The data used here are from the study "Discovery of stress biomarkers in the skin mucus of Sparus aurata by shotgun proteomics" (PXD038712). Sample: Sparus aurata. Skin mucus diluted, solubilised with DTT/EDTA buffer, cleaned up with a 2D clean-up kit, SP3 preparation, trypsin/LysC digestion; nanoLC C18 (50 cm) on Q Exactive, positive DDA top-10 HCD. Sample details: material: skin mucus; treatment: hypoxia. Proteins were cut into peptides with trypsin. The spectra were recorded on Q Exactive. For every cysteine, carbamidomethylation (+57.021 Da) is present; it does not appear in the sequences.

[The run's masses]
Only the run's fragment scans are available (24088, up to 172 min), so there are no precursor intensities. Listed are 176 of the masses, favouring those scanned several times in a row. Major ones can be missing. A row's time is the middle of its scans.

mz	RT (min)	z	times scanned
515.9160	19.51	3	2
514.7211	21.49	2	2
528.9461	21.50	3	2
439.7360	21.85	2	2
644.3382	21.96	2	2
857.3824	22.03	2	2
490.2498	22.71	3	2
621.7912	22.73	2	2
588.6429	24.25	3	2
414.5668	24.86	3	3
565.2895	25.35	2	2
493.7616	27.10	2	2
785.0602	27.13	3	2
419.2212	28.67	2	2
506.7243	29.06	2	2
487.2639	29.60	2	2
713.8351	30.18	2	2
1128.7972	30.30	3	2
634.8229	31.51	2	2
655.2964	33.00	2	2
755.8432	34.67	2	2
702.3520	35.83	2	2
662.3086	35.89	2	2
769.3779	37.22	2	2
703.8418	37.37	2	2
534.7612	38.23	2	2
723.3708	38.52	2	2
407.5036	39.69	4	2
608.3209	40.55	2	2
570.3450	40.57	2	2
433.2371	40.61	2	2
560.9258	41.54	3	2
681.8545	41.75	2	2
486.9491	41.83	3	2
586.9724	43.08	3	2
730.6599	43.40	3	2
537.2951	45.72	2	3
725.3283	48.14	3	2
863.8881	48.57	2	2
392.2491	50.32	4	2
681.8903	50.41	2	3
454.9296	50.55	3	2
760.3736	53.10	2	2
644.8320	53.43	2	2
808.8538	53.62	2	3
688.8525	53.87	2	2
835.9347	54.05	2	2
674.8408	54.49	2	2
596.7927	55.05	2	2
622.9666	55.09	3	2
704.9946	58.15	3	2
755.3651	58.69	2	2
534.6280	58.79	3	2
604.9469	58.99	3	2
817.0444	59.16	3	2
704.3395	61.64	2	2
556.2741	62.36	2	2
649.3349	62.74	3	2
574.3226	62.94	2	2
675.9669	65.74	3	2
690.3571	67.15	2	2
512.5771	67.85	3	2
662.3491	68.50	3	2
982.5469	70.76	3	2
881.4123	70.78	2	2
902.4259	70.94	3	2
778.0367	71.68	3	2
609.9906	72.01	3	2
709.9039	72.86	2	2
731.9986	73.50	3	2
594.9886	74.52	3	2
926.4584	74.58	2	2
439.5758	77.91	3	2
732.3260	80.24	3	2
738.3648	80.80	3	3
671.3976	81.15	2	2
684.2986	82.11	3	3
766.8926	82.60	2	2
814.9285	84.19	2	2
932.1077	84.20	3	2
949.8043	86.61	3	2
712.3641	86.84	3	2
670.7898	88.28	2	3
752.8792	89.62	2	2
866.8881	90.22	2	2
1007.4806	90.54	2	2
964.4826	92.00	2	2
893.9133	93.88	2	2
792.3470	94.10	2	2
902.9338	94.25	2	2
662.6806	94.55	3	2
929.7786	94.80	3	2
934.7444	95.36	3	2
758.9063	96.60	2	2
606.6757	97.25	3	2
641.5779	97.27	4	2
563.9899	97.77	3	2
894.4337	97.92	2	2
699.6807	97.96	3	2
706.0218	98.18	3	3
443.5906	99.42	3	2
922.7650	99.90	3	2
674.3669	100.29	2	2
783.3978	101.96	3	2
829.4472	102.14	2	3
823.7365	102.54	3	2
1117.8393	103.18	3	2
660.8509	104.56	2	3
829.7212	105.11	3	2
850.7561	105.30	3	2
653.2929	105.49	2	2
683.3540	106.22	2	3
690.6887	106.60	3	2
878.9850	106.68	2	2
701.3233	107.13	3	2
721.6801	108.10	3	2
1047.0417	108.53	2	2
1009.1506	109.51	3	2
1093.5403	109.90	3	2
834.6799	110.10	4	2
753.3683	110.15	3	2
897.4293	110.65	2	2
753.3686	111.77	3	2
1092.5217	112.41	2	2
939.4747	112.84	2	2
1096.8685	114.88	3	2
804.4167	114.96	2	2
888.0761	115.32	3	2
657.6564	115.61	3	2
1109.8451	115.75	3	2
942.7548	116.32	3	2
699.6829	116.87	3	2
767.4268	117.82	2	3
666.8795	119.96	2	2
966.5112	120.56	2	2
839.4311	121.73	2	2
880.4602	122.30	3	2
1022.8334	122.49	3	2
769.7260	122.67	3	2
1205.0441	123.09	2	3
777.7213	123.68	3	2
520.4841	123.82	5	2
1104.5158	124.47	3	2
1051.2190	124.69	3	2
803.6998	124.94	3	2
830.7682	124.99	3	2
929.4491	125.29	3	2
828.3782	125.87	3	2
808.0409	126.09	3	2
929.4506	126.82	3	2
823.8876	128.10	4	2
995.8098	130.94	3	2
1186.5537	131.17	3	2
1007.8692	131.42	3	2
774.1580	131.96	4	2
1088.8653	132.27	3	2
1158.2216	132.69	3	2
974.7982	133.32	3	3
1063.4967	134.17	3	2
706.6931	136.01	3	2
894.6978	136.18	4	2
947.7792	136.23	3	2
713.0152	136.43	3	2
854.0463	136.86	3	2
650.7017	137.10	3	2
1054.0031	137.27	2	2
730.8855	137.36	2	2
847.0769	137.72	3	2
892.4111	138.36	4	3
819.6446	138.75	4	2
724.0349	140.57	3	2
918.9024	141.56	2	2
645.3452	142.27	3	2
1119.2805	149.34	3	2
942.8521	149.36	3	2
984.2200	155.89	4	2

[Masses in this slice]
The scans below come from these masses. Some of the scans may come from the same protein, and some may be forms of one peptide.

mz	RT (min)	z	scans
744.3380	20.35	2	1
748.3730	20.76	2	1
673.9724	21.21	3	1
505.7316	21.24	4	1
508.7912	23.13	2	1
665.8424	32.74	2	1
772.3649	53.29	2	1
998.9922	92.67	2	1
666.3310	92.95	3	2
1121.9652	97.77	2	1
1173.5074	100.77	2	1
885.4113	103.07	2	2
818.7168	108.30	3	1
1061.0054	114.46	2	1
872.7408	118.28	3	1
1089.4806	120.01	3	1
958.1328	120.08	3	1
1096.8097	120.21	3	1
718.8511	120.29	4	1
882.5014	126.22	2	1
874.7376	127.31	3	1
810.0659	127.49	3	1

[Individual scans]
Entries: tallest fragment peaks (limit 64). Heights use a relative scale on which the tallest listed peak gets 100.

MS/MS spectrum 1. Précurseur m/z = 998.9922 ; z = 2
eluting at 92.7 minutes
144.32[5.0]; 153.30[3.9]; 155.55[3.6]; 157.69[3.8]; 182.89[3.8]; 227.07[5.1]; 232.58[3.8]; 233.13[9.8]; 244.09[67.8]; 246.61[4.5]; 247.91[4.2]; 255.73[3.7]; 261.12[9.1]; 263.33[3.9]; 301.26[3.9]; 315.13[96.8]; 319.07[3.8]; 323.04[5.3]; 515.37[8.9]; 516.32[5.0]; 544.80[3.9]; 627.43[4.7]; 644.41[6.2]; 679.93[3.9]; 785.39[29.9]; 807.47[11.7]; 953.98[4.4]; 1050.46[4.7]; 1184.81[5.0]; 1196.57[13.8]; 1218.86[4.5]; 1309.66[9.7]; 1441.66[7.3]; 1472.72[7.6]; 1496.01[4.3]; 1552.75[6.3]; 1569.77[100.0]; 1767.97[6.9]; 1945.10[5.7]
Match: DQAIPYICNDYEIRVK (very high, 99%)
Peaks accounted for: b2-NH3 at 227.07; PY-CO internal at 233.13; b2 at 244.09; PY internal at 261.12; b3 at 315.13; y4 at 515.37; y5 at 644.41; y12++ at 785.39; y6 at 807.47; y9 at 1196.57; y10 at 1309.66; y11 at 1472.72; y12-NH3 at 1552.75; y12 at 1569.77

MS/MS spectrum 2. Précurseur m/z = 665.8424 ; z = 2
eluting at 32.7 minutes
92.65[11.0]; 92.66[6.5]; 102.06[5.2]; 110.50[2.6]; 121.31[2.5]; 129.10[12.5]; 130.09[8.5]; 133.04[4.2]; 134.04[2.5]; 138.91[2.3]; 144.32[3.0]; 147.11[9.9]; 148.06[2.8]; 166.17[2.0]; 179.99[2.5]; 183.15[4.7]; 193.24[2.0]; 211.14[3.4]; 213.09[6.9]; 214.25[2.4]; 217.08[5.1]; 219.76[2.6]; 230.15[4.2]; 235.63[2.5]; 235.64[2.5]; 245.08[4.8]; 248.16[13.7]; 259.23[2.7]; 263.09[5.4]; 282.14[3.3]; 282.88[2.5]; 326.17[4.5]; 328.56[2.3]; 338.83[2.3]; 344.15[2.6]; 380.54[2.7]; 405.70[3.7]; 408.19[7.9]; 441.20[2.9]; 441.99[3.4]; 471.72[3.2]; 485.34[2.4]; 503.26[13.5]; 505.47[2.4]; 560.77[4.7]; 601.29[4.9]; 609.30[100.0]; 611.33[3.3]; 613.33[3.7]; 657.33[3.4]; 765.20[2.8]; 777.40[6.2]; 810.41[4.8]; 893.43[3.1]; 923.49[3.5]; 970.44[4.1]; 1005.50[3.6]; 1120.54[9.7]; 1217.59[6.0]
Match: IPDLDRNVCTK (very high, 99%)
Peaks accounted for: y1-H2O at 129.10; y1-NH3 at 130.09; imm. C(cam) at 133.04; y1 at 147.11; a2 at 183.15; b2 at 211.14; PD internal at 213.09; y2-H2O at 230.15; y2 at 248.16; b3 at 326.17; DLD internal at 344.15; y3 at 408.19; PDLD internal at 441.20; y8++ at 503.26; y9++ at 560.77; y10++ at 609.30; p-NH3++ at 657.33; y6 at 777.40; b8 at 923.49; y9 at 1120.54; y10 at 1217.59

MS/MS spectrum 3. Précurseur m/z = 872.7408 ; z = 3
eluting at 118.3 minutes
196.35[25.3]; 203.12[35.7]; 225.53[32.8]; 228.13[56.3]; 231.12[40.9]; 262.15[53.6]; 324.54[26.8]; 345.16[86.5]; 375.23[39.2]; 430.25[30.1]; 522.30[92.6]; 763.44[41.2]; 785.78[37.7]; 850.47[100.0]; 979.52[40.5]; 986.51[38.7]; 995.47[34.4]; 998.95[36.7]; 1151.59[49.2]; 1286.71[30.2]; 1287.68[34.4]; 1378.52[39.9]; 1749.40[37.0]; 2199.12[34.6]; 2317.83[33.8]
Match: MVNISEQFGPTDM[Oxidation]GNESQIFISR (high, 90%)
Peaks accounted for: a2 at 203.12; NI internal at 228.13; b2 at 231.12; y2 at 262.15; b3 at 345.16; y3 at 375.23; y4 at 522.30; y6 at 763.44; y7 at 850.47; y8 at 979.52

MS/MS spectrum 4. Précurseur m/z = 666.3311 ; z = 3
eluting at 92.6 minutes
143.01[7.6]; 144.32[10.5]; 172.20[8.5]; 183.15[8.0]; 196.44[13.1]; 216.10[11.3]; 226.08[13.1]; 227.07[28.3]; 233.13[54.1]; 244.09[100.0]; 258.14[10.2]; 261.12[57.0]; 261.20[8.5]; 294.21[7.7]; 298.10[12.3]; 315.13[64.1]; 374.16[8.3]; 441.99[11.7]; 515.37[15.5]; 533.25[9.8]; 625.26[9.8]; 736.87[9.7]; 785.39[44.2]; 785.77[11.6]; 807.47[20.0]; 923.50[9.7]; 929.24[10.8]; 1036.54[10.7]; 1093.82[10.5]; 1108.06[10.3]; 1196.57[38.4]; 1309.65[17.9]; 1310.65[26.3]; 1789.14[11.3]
The same neutral mass as scan 1, in a different charge state and at about the same time. Recurring here: scan 1's b2, b3, y4, y6, y9, y10 and y12++.
Match: DQAIPYICNDYEIRVK (very high, 99%)
Peaks accounted for: a2 at 216.10; b2-H2O at 226.08; b2-NH3 at 227.07; PY-CO internal at 233.13; b2 at 244.09; PY internal at 261.12; b3-NH3 at 298.10; b3 at 315.13; y4 at 515.37; y11++ at 736.87; y12++ at 785.39; y6 at 807.47; y8 at 1036.54; y9 at 1196.57; y10 at 1309.65; y10 M+1 at 1310.65

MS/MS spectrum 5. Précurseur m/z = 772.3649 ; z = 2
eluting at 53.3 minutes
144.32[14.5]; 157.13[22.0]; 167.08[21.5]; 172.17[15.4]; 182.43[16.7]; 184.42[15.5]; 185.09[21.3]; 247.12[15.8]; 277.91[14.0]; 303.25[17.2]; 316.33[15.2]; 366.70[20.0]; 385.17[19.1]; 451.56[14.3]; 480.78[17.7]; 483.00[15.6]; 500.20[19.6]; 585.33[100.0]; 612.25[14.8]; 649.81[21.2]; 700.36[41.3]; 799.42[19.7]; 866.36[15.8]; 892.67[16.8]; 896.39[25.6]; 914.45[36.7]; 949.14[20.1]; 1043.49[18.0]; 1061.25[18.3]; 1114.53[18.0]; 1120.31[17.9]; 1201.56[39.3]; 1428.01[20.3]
Match: SSAPSAEDVDPELAR (very high, 99%)
Peaks accounted for: PS-H2O internal at 167.08; PS internal at 185.09; PSAE internal at 385.17; y5 at 585.33; b7-H2O at 612.25; y12++ at 649.81; y6 at 700.36; y7 at 799.42; y8 at 914.45; y9 at 1043.49; y10 at 1114.53; y11 at 1201.56

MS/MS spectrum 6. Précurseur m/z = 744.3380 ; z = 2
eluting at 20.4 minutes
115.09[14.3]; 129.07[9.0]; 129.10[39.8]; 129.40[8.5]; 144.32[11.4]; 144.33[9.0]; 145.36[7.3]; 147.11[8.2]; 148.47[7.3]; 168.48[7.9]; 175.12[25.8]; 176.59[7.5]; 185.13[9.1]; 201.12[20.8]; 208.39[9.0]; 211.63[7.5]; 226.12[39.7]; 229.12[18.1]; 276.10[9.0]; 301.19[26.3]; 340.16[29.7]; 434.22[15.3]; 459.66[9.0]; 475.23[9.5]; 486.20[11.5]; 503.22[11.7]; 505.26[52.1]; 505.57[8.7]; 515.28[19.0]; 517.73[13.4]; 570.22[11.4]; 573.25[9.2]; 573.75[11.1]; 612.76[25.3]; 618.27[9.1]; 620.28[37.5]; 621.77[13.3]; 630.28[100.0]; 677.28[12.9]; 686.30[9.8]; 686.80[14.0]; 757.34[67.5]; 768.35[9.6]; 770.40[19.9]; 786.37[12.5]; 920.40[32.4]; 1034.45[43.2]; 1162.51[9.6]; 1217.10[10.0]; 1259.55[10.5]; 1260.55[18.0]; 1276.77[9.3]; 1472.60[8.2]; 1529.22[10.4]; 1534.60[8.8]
Match: VEPQNYHDACVR (very high, 99%)
Peaks accounted for: y1 at 175.12; a2 at 201.12; PQ internal at 226.12; b2 at 229.12; PQN internal at 340.16; y3 at 434.22; PQNY internal at 503.22; y4 at 505.26; y8++ at 517.73; y9-NH3++ at 573.25; y9-NH3++ M+1 at 573.75; y5 at 620.28; y10-NH3++ at 621.77; y10++ at 630.28; y11-NH3++ at 686.30; y11-NH3++ M+1 at 686.80; y6 at 757.34; y7 at 920.40; y8 at 1034.45; y9 at 1162.51; y10 at 1259.55

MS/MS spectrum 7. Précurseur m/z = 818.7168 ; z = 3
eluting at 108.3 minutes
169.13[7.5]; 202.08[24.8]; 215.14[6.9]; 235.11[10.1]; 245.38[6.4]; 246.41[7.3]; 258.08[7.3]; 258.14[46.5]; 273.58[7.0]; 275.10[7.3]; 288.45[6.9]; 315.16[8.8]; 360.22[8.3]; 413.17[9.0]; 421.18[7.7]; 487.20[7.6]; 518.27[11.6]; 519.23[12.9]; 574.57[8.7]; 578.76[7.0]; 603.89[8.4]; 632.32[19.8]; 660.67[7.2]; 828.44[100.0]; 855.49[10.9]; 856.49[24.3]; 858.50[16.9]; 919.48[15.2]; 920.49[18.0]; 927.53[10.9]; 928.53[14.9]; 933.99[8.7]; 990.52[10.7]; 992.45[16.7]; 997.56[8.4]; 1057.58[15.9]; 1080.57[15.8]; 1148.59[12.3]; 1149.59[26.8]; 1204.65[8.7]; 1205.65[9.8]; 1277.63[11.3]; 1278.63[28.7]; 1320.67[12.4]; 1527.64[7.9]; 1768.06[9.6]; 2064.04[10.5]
Match: THFSGVSFEYEGDAVPVLSPCR (low, 60%) / something unlisted (low, 40%)
Peaks accounted for: y4 at 519.23; y5 at 632.32; y7 at 828.44; b9 at 992.45; b14 at 1527.64

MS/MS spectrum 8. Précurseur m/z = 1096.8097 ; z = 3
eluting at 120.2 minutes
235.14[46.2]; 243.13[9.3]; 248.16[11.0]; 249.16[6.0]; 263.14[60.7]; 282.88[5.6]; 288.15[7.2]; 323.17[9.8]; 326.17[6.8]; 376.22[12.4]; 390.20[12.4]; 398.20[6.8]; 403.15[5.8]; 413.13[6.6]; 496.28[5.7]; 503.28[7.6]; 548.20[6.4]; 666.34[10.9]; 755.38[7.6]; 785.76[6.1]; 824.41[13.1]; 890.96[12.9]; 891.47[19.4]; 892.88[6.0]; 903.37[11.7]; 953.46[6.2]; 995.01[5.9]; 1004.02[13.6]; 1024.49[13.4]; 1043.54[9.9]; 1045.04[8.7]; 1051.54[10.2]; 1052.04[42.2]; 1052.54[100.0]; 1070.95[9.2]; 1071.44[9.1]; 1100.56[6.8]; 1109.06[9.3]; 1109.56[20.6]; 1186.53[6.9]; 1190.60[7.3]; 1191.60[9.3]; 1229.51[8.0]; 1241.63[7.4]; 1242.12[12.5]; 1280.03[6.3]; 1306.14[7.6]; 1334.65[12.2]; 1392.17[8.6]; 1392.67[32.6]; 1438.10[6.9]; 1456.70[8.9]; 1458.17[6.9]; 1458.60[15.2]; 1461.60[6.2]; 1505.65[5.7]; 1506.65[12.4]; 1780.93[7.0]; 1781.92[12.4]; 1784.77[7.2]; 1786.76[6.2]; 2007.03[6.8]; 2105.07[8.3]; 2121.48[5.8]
Match: SLSQSDLTCGVSFTPLDGCGCAEGTYLNEK with a sodium ion in place of a proton (+21.982 Da); the site is not settled (low, 40%) / something unlisted (low, 60%)
Peaks accounted for: b3 at 288.15; y3 at 390.20; b4-H2O at 398.20; y4 at 503.28; y5 at 666.34; y7 at 824.41; y16++ at 903.37; y8 at 953.46; y9 at 1024.49; y19++ at 1070.95; y13 at 1458.60

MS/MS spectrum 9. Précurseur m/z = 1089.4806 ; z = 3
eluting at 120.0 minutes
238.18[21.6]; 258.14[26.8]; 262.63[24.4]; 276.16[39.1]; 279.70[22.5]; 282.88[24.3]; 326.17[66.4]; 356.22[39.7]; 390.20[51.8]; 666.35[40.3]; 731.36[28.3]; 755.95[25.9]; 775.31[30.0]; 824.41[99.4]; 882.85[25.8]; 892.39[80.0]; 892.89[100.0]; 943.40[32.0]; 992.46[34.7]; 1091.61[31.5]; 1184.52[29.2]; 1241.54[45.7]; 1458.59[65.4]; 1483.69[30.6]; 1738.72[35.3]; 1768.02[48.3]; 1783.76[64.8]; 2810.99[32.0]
Match: SLSQSDLTCGVSFTPLDGCGCAEGTYLNEK (high, 90%)
Peaks accounted for: y2-H2O at 258.14; y2 at 276.16; PLD internal at 326.17; y3 at 390.20; y5 at 666.35; b7 at 731.36; y7 at 824.41; y16++ at 892.39; y16++ M+1 at 892.89; y10 at 1184.52; y11 at 1241.54; y13 at 1458.59; b14 at 1483.69; y16 at 1783.76

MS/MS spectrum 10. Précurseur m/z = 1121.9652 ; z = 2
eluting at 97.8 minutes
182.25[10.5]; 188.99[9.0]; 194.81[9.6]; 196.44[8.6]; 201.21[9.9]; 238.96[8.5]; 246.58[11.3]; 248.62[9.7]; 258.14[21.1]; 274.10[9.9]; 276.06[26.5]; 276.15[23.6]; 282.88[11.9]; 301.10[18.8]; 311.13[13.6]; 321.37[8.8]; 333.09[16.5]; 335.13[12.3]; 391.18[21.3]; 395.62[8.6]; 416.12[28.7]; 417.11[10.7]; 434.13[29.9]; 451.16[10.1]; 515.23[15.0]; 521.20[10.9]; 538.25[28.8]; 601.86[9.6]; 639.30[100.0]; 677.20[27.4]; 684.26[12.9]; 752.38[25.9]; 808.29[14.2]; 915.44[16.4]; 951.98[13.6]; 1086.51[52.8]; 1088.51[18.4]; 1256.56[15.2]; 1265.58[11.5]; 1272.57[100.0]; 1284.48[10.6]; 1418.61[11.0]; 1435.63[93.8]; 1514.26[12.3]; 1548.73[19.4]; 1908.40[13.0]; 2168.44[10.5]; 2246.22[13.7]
Match: CDGTCTIYGEGNYITFDEK (very high, 99%)
Peaks accounted for: y2-H2O at 258.14; DGT internal at 274.10; b2 at 276.06; y2 at 276.15; b3 at 333.09; GNY internal at 335.13; y3 at 391.18; b4-H2O at 416.12; b4 at 434.13; y4 at 538.25; y5 at 639.30; b6-H2O at 677.20; y6 at 752.38; b7 at 808.29; y7 at 915.44; y9 at 1086.51; y11 at 1272.57; y12-NH3 at 1418.61; y12 at 1435.63; y13 at 1548.73

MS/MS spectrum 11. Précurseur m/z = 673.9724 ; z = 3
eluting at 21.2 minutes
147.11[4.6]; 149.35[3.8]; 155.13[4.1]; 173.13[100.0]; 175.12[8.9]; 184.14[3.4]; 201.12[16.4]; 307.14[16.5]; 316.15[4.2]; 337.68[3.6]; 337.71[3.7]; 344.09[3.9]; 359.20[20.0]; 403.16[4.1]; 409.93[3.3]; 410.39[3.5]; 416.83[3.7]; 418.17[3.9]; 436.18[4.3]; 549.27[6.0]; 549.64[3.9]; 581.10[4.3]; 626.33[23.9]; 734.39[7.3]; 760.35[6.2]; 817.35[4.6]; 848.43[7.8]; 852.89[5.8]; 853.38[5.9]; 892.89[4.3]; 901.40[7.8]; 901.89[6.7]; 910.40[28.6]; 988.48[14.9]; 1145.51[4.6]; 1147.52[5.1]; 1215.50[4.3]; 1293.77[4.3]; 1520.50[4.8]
Match: TVN[Deamidated]GQTCICHNGKLECK (high, 90%)
Peaks accounted for: y1 at 147.11; a2 at 173.13; b2 at 201.12; y2 at 307.14; b3 at 316.15; LEC internal at 403.16; y3-H2O at 418.17; y3 at 436.18; y4 at 549.27; y6 at 734.39; y12++ at 760.35; y7 at 848.43; y14++ at 852.89; y15-H2O++ at 901.40; y15-NH3++ at 901.89; y15++ at 910.40; y9 at 1145.51

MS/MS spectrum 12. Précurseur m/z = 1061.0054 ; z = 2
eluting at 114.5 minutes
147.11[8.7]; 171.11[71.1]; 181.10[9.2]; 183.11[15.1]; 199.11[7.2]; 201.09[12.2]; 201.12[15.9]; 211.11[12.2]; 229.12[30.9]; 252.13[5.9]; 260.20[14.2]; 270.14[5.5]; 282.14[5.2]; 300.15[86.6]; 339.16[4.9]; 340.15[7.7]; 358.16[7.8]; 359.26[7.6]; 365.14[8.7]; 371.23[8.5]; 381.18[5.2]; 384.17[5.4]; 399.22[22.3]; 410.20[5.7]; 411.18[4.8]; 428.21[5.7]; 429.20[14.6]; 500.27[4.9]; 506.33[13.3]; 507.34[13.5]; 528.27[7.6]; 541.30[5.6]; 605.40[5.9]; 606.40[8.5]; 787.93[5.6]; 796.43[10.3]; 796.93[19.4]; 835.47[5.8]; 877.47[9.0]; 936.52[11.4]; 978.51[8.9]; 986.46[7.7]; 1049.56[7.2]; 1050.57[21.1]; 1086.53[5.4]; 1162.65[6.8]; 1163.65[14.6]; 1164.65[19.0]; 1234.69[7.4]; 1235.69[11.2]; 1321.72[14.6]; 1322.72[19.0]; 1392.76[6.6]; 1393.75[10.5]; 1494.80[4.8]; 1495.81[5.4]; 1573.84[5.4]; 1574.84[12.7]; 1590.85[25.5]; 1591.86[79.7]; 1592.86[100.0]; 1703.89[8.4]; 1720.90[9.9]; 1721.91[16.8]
Match: NSYYGAESASITPLEDLYK (low, 60%) / something unlisted (low, 40%)
Peaks accounted for: y1 at 147.11; b3 at 365.14; y7 at 877.47; y8 at 978.51

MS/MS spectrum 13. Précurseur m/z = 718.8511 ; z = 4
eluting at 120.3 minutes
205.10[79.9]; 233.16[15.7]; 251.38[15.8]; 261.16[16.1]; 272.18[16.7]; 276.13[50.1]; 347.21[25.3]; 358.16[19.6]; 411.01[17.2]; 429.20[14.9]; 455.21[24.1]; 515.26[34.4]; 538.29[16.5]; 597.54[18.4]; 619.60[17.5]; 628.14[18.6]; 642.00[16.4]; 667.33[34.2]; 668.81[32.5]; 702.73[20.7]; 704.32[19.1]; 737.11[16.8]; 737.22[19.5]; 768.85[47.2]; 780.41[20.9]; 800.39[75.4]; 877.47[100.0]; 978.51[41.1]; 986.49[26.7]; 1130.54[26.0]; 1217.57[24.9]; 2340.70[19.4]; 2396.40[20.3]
Match: VLHMDRNSYYGAESASITPLEDLYK (high, 90%)
Peaks accounted for: LED internal at 358.16; PLED internal at 455.21; y4 at 538.29; y5 at 667.33; b11++ at 668.81; b12++ at 704.32; b13++ at 768.85; y6 at 780.41; y7 at 877.47; y8 at 978.51; y20-NH3++ at 1130.54
Looks chimeric with: FGAVFLWDSGSSVGDLSGHSK/3 at m/z 718.35, with b2 at 205.10; b3 at 276.13; y5 at 515.26; y8 at 800.39; y10 at 986.49; y13 at 1217.57

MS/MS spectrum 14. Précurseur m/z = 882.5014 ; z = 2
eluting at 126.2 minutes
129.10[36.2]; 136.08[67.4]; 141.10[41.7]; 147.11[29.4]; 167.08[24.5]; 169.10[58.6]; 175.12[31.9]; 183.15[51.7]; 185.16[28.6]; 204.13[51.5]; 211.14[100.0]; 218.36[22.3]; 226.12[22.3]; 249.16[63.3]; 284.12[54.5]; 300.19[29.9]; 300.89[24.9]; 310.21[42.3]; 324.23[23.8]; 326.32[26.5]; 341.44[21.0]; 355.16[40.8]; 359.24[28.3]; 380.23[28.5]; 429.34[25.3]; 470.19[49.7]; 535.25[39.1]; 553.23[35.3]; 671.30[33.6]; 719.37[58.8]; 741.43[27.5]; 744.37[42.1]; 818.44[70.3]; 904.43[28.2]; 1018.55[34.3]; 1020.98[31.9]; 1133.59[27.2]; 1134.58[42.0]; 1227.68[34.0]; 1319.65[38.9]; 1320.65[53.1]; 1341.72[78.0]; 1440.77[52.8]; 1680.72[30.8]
Match: LPIVNNNDELVAIIAR (high, 90%)
Peaks accounted for: y1 at 175.12; a2 at 183.15; b2 at 211.14; PIV internal at 310.21; b3 at 324.23; y3 at 359.24; y11 at 1227.68; y12 at 1341.72; y13 at 1440.77
Looks chimeric with: LYPADADTVVAIMAEGK/2 at m/z 882.45, with y1 at 147.11; y2 at 204.13; y5 at 535.25; y7 at 719.37; y8 at 818.44; y10 at 1018.55; y11 at 1133.59; y13 at 1319.65

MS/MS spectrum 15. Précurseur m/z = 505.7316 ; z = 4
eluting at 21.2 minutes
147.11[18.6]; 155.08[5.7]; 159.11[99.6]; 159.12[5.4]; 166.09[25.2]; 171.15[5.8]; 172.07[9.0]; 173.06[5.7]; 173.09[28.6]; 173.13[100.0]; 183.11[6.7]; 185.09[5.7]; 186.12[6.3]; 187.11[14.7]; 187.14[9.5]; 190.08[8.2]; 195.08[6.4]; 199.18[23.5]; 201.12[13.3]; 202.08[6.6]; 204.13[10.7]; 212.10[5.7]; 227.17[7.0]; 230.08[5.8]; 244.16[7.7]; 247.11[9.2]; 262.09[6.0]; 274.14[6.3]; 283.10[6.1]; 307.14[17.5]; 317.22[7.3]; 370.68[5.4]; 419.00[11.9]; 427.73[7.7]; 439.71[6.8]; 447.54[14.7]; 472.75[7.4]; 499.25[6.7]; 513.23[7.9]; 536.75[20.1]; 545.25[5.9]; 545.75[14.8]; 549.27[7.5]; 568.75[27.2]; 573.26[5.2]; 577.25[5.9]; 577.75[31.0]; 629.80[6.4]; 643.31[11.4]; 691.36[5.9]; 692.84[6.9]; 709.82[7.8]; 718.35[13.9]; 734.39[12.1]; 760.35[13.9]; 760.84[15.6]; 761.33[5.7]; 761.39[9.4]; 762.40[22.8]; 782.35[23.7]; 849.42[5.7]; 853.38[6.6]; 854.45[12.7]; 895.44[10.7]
The same neutral mass as scan 11, at another charge and at about the same time. Recurring here: that scan's b2, y1, y2, y4, y6 and y12++.
Match: TVN[Deamidated]GQTCICHNGKLECK (moderate, 75%) / TVNGQ[Deamidated]TCICHNGKLECK (very low, 15%)
Peaks accounted for (first sequence): y1 at 147.11; a2 at 173.13; b2-H2O at 183.11; b2 at 201.12; y2 at 307.14; y4 at 549.27; y9++ at 573.26; y10++ at 629.80; y11++ at 709.82; y6 at 734.39; y12++ at 760.35; y12++ M+1 at 760.84

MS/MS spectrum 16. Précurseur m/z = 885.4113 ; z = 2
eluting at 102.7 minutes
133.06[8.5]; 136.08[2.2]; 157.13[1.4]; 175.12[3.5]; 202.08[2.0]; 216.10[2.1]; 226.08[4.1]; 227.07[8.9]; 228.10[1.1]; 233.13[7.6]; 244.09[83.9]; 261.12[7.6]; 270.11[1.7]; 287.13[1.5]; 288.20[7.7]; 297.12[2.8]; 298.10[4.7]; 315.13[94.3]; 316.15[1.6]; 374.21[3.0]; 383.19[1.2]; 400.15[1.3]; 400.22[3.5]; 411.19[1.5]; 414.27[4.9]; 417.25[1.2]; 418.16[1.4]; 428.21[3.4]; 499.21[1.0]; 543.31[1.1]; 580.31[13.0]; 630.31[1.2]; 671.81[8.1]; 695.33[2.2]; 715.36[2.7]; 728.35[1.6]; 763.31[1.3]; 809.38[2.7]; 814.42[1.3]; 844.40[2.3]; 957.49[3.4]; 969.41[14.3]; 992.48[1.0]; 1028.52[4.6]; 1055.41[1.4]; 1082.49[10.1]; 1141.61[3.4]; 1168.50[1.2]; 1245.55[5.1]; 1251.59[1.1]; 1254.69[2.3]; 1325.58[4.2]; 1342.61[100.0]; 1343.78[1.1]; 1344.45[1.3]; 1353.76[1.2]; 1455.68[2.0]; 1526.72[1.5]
Compared with scan 1, this peptide measures about 227.16 Da lighter. Shared peaks include scan 1's b2 and b3. Moved by the same mass: that scan's y4 to 288.20 (y2 here), y5 to 417.25 (y3 here), y6 to 580.31 (y4 here), y9 to 969.41 (y7 here), y10 to 1082.49 (y8 here).
Match: DQAIPYICNDYEIR (very high, 99%)
Peaks accounted for: imm. Y at 136.08; y1 at 175.12; a2 at 216.10; b2-H2O at 226.08; b2-NH3 at 227.07; PY-CO internal at 233.13; b2 at 244.09; PY internal at 261.12; a3 at 287.13; y2 at 288.20; b3-H2O at 297.12; b3-NH3 at 298.10; b3 at 315.13; IPY internal at 374.21; y3-NH3 at 400.22; b4-NH3 at 411.19; y3 at 417.25; b4 at 428.21; y4 at 580.31; y10++ at 671.81; y5 at 695.33; y11++ at 728.35; PYICND internal at 763.31; y6 at 809.38; y7 at 969.41; y8 at 1082.49; y9 at 1245.55; y10-NH3 at 1325.58; y10 at 1342.61; y11 at 1455.68; y12 at 1526.72
Looks chimeric with: SNSEVLLALEGDEPAVK/2 at m/z 885.96, with b2 at 202.08; y4 at 414.27; b4 at 418.16; y5 at 543.31; b6 at 630.31; y7 at 715.36; b8 at 814.42; y8 at 844.40; y9 at 957.49; y10 at 1028.52; y11 at 1141.61; y12 at 1254.69; y13 at 1353.76

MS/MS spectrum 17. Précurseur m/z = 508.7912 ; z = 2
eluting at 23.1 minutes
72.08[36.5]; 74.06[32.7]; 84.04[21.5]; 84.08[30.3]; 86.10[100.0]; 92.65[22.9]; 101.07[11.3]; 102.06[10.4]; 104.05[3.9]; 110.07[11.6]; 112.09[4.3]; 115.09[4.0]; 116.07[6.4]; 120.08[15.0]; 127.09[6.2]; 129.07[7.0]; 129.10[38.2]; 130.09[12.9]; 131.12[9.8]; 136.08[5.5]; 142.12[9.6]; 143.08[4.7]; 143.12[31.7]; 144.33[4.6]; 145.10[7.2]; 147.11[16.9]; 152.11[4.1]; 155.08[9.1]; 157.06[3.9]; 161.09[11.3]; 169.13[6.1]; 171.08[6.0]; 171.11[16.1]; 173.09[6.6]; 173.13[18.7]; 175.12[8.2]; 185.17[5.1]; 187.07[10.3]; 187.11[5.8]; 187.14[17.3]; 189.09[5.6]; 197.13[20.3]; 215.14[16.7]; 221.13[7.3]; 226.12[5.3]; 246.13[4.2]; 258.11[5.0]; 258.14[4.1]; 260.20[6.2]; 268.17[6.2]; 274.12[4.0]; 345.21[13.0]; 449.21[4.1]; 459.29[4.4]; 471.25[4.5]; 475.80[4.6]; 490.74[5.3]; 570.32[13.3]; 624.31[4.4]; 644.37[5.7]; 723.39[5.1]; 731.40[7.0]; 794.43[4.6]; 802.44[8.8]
Match: LTASGGAAQLK (very high, 99%)
Peaks accounted for: imm. T at 74.06; imm. Q-NH3 at 84.04; imm. K-NH3 at 84.08; imm. L/I at 86.10; imm. Q at 101.07; y1-H2O at 129.10; y1-NH3 at 130.09; y1 at 147.11; a2 at 187.14; b2-H2O at 197.13; b2 at 215.14; y2 at 260.20; b3-H2O at 268.17; y4 at 459.29; y6-NH3 at 570.32; y7 at 644.37; y8 at 731.40; y9 at 802.44

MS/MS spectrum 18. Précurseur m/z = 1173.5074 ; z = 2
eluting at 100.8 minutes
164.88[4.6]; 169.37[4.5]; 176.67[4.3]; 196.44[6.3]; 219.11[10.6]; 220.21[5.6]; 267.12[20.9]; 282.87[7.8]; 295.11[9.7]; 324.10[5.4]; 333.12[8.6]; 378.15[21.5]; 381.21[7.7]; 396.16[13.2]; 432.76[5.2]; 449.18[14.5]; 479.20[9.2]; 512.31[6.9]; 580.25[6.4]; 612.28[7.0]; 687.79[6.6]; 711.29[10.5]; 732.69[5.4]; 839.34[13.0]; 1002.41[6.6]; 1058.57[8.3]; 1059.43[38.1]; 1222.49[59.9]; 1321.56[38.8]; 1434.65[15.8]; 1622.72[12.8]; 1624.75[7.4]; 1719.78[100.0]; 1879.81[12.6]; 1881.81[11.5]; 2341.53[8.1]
Match: YMTACPSTLVYGYQMTSCGR (very high, 99%)
Peaks accounted for: a2 at 267.12; b2 at 295.11; TAC internal at 333.12; b3-H2O at 378.15; b3 at 396.16; b4-H2O at 449.18; y4 at 479.20; y5 at 580.25; y6 at 711.29; y7 at 839.34; y8 at 1002.41; y9 at 1059.43; y10 at 1222.49; y11 at 1321.56; y12 at 1434.65; y14 at 1622.72; y15 at 1719.78; y16 at 1879.81

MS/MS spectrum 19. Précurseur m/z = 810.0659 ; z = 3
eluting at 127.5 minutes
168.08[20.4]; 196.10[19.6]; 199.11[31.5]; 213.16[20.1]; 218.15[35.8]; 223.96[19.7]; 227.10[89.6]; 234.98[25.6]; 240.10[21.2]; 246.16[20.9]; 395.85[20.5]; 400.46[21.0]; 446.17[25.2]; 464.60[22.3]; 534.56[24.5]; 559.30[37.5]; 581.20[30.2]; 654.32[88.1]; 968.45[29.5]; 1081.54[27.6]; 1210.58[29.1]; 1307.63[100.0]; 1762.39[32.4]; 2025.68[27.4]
Match: GSQ[Deamidated]QYRSLTVPELTQQMFDAK (low, 40%) / GSQQ[Deamidated]YRSLTVPELTQQMFDAK (very low, 35%) / GSQQYRSLTVPELTQQMFDAK via the M+1 peak (very low, 15%)
Deamidation and a 13C precursor both add about 1 Da.
Peaks accounted for (first sequence): y2 at 218.15; y11++ at 654.32; y8 at 968.45; y9 at 1081.54; y10 at 1210.58; y11 at 1307.63

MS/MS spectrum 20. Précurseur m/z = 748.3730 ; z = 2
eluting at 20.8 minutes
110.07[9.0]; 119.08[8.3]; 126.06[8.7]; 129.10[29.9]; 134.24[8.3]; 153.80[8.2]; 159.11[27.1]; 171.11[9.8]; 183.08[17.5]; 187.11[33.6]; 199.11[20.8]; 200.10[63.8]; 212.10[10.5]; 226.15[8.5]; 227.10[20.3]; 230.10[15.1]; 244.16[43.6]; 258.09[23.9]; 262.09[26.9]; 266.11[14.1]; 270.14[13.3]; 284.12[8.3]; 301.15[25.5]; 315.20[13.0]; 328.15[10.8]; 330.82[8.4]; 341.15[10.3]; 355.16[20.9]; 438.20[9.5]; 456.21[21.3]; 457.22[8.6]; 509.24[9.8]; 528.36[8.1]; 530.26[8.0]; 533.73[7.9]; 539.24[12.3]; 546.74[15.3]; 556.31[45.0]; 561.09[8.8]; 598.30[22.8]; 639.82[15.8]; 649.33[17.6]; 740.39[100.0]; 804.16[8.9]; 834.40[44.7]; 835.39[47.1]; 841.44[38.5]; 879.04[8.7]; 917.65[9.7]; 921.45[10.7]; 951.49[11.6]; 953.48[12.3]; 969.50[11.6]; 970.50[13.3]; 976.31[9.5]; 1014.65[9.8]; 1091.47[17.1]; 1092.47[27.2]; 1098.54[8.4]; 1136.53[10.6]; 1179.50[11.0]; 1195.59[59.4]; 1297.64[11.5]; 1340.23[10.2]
Match: AQTPEQTPSPGSAPK (very high, 99%)
Peaks accounted for: y1-H2O at 129.10; TP-CO internal at 171.11; b2-NH3 at 183.08; TP internal at 199.11; b2 at 200.10; y2-H2O at 226.15; PE internal at 227.10; y2 at 244.16; b3-NH3 at 284.12; b3 at 301.15; y3 at 315.20; TPE internal at 328.15; PEQ internal at 355.16; QTPE internal at 456.21; b5-H2O at 509.24; y6 at 556.31; y12++ at 598.30; y13-H2O++ at 639.82; y8 at 740.39; b8-H2O at 835.39; y9 at 841.44; y10-H2O at 951.49; y10 at 969.50; y10 M+1 at 970.50; y11 at 1098.54; y12 at 1195.59

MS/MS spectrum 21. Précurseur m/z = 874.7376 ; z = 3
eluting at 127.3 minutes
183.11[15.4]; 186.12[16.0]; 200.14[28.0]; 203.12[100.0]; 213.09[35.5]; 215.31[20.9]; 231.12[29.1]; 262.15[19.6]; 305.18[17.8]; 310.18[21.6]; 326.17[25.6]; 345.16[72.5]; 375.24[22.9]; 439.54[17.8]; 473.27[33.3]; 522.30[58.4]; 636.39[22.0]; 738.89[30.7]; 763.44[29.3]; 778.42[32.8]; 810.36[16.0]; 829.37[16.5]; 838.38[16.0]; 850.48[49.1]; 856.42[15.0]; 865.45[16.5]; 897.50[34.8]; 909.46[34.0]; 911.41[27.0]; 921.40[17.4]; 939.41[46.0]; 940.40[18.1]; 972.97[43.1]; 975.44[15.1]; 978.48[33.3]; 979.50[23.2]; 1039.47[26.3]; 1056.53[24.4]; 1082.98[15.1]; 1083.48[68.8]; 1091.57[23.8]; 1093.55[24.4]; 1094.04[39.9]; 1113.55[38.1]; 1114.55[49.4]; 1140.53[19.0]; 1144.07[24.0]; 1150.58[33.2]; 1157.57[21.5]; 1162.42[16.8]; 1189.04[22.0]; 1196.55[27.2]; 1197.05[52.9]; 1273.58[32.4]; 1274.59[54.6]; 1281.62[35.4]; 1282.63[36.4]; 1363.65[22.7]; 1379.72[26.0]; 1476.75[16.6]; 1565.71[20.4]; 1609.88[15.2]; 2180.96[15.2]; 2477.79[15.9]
Relative to scan 3, this peptide measures about 5.99 Da heavier. Shared peaks include scan 3's b2, b3, y2, y3, y4, y6 and y7.
Match: MVNISEQFGPTDMGNESQIFISR and a sodium ion in place of a proton (+21.982 Da), position not fixed by the fragments (high, 90%)
Peaks accounted for: a2 at 203.12; b2 at 231.12; y2 at 262.15; b3 at 345.16; y3 at 375.24; y4 at 522.30; y6 at 763.44; y7 at 850.48; y18++ at 1039.47; y19++ at 1082.98; y10 at 1150.58; y21++ at 1196.55; y21++ M+1 at 1197.05; y11 at 1281.62; y11 M+1 at 1282.63

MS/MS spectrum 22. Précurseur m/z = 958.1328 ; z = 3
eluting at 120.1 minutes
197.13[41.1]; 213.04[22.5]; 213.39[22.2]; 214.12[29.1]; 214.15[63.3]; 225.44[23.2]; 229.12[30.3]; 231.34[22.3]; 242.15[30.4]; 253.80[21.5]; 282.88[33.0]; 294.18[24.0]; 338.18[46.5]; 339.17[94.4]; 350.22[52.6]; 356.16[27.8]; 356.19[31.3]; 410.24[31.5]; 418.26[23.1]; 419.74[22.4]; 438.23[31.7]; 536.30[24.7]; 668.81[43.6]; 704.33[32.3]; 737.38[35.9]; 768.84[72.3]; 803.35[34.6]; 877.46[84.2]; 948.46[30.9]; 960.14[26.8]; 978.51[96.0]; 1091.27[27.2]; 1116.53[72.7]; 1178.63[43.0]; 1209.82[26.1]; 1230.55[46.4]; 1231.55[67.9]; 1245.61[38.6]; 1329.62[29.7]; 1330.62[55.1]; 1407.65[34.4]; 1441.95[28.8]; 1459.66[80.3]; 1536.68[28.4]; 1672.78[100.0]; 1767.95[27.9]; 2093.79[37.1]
The same neutral mass as scan 13, at another charge and at about the same time. The peaks in common include scan 13's b11++, b12++, b13++, y7 and y8.
Match: VLHMDRNSYYGAESASITPLEDLYK (high, 90%)
Peaks accounted for: b3 at 350.22; b11++ at 668.81; b12++ at 704.33; b13++ at 768.84; b14-H2O++ at 803.35; y7 at 877.46; y8 at 978.51; b9 at 1116.53; y10 at 1178.63; y23++ at 1330.62; b12 at 1407.65; b13 at 1536.68

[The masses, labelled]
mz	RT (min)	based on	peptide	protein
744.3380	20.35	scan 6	VEPQNYHDACVR	VWFD domain-containing protein (A0A671WTC0)
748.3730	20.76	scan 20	AQTPEQTPSPGSAPK	Microtubule-associated protein futsch-like (A0A671YP83)
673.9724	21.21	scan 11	TVN[Deamidated]GQTCICHNGKLECK	VWFD domain-containing protein (A0A671WTC0)
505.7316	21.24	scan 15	TVN[Deamidated]GQTCICHNGKLECK (uncertain)	VWFD domain-containing protein (A0A671WTC0)
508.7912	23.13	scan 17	LTASGGAAQLK	Microtubule-associated protein futsch-like (A0A671YP83)
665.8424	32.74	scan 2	IPDLDRNVCTK	VWFD domain-containing protein (A0A671WTC0)
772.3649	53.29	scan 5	SSAPSAEDVDPELAR	HGS
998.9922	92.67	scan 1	DQAIPYICNDYEIRVK	VWFD domain-containing protein (A0A671WTC0)
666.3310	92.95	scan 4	DQAIPYICNDYEIRVK	VWFD domain-containing protein (A0A671WTC0)
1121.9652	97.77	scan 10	CDGTCTIYGEGNYITFDEK	VWFD domain-containing protein (A0A671WTC0)
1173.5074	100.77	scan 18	YMTACPSTLVYGYQMTSCGR	VWFD domain-containing protein (A0A671WTC0)
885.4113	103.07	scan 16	DQAIPYICNDYEIR	VWFD domain-containing protein (A0A671WTC0)
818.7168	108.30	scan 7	THFSGVSFEYEGDAVPVLSPCR (uncertain)	UQCRC1, if the peptide is right
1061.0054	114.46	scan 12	NSYYGAESASITPLEDLYK (uncertain)	GDI2, if the peptide is right
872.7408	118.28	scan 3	MVNISEQFGPTDM[Oxidation]GNESQIFISR	GDI2
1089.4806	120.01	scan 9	SLSQSDLTCGVSFTPLDGCGCAEGTYLNEK	VWFD domain-containing protein (A0A671WTC0)
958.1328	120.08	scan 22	VLHMDRNSYYGAESASITPLEDLYK	GDI2
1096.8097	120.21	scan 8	SLSQSDLTCGVSFTPLDGCGCAEGTYLNEK and a sodium ion in place of a proton (+21.982 Da), position not fixed by the fragments (only a guess)	VWFD domain-containing protein (A0A671WTC0), if the peptide is right
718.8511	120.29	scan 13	VLHMDRNSYYGAESASITPLEDLYK	GDI2
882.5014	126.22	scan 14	LPIVNNNDELVAIIAR	IMPDH
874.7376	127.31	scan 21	MVNISEQFGPTDMGNESQIFISR with a sodium ion in place of a proton (+21.982 Da); the site is not settled	GDI2
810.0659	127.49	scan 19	GSQ[Deamidated]QYRSLTVPELTQQMFDAK (uncertain)	Tubulin beta chain (A0A671YHJ9)

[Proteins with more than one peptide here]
- Scans 1, 2, 4, 6, 9, 10, 11, 15, 16 and 18: 8 peptides of VWFD domain-containing protein (A0A671WTC0). These scans cover residues 622-641, 645-674, 699-715, 820-838, 1029-1040, 1257-1267 and 1303-1318 of its 1322 residues. Scan 8 may belong here too.
- Scans 3, 13, 21 and 22: 2 peptides of Rab GDP dissociation inhibitor (GDI2, A0A671WSN2). These scans cover residues 30-54 and 380-402 of its 446 residues. Scan 12 may belong here too.
- Scans 17 and 20: 2 peptides of Microtubule-associated protein futsch-like (LOC115570066, A0A671YP83). These scans cover residues 1866-1880 and 2054-2064 of its 2439 residues.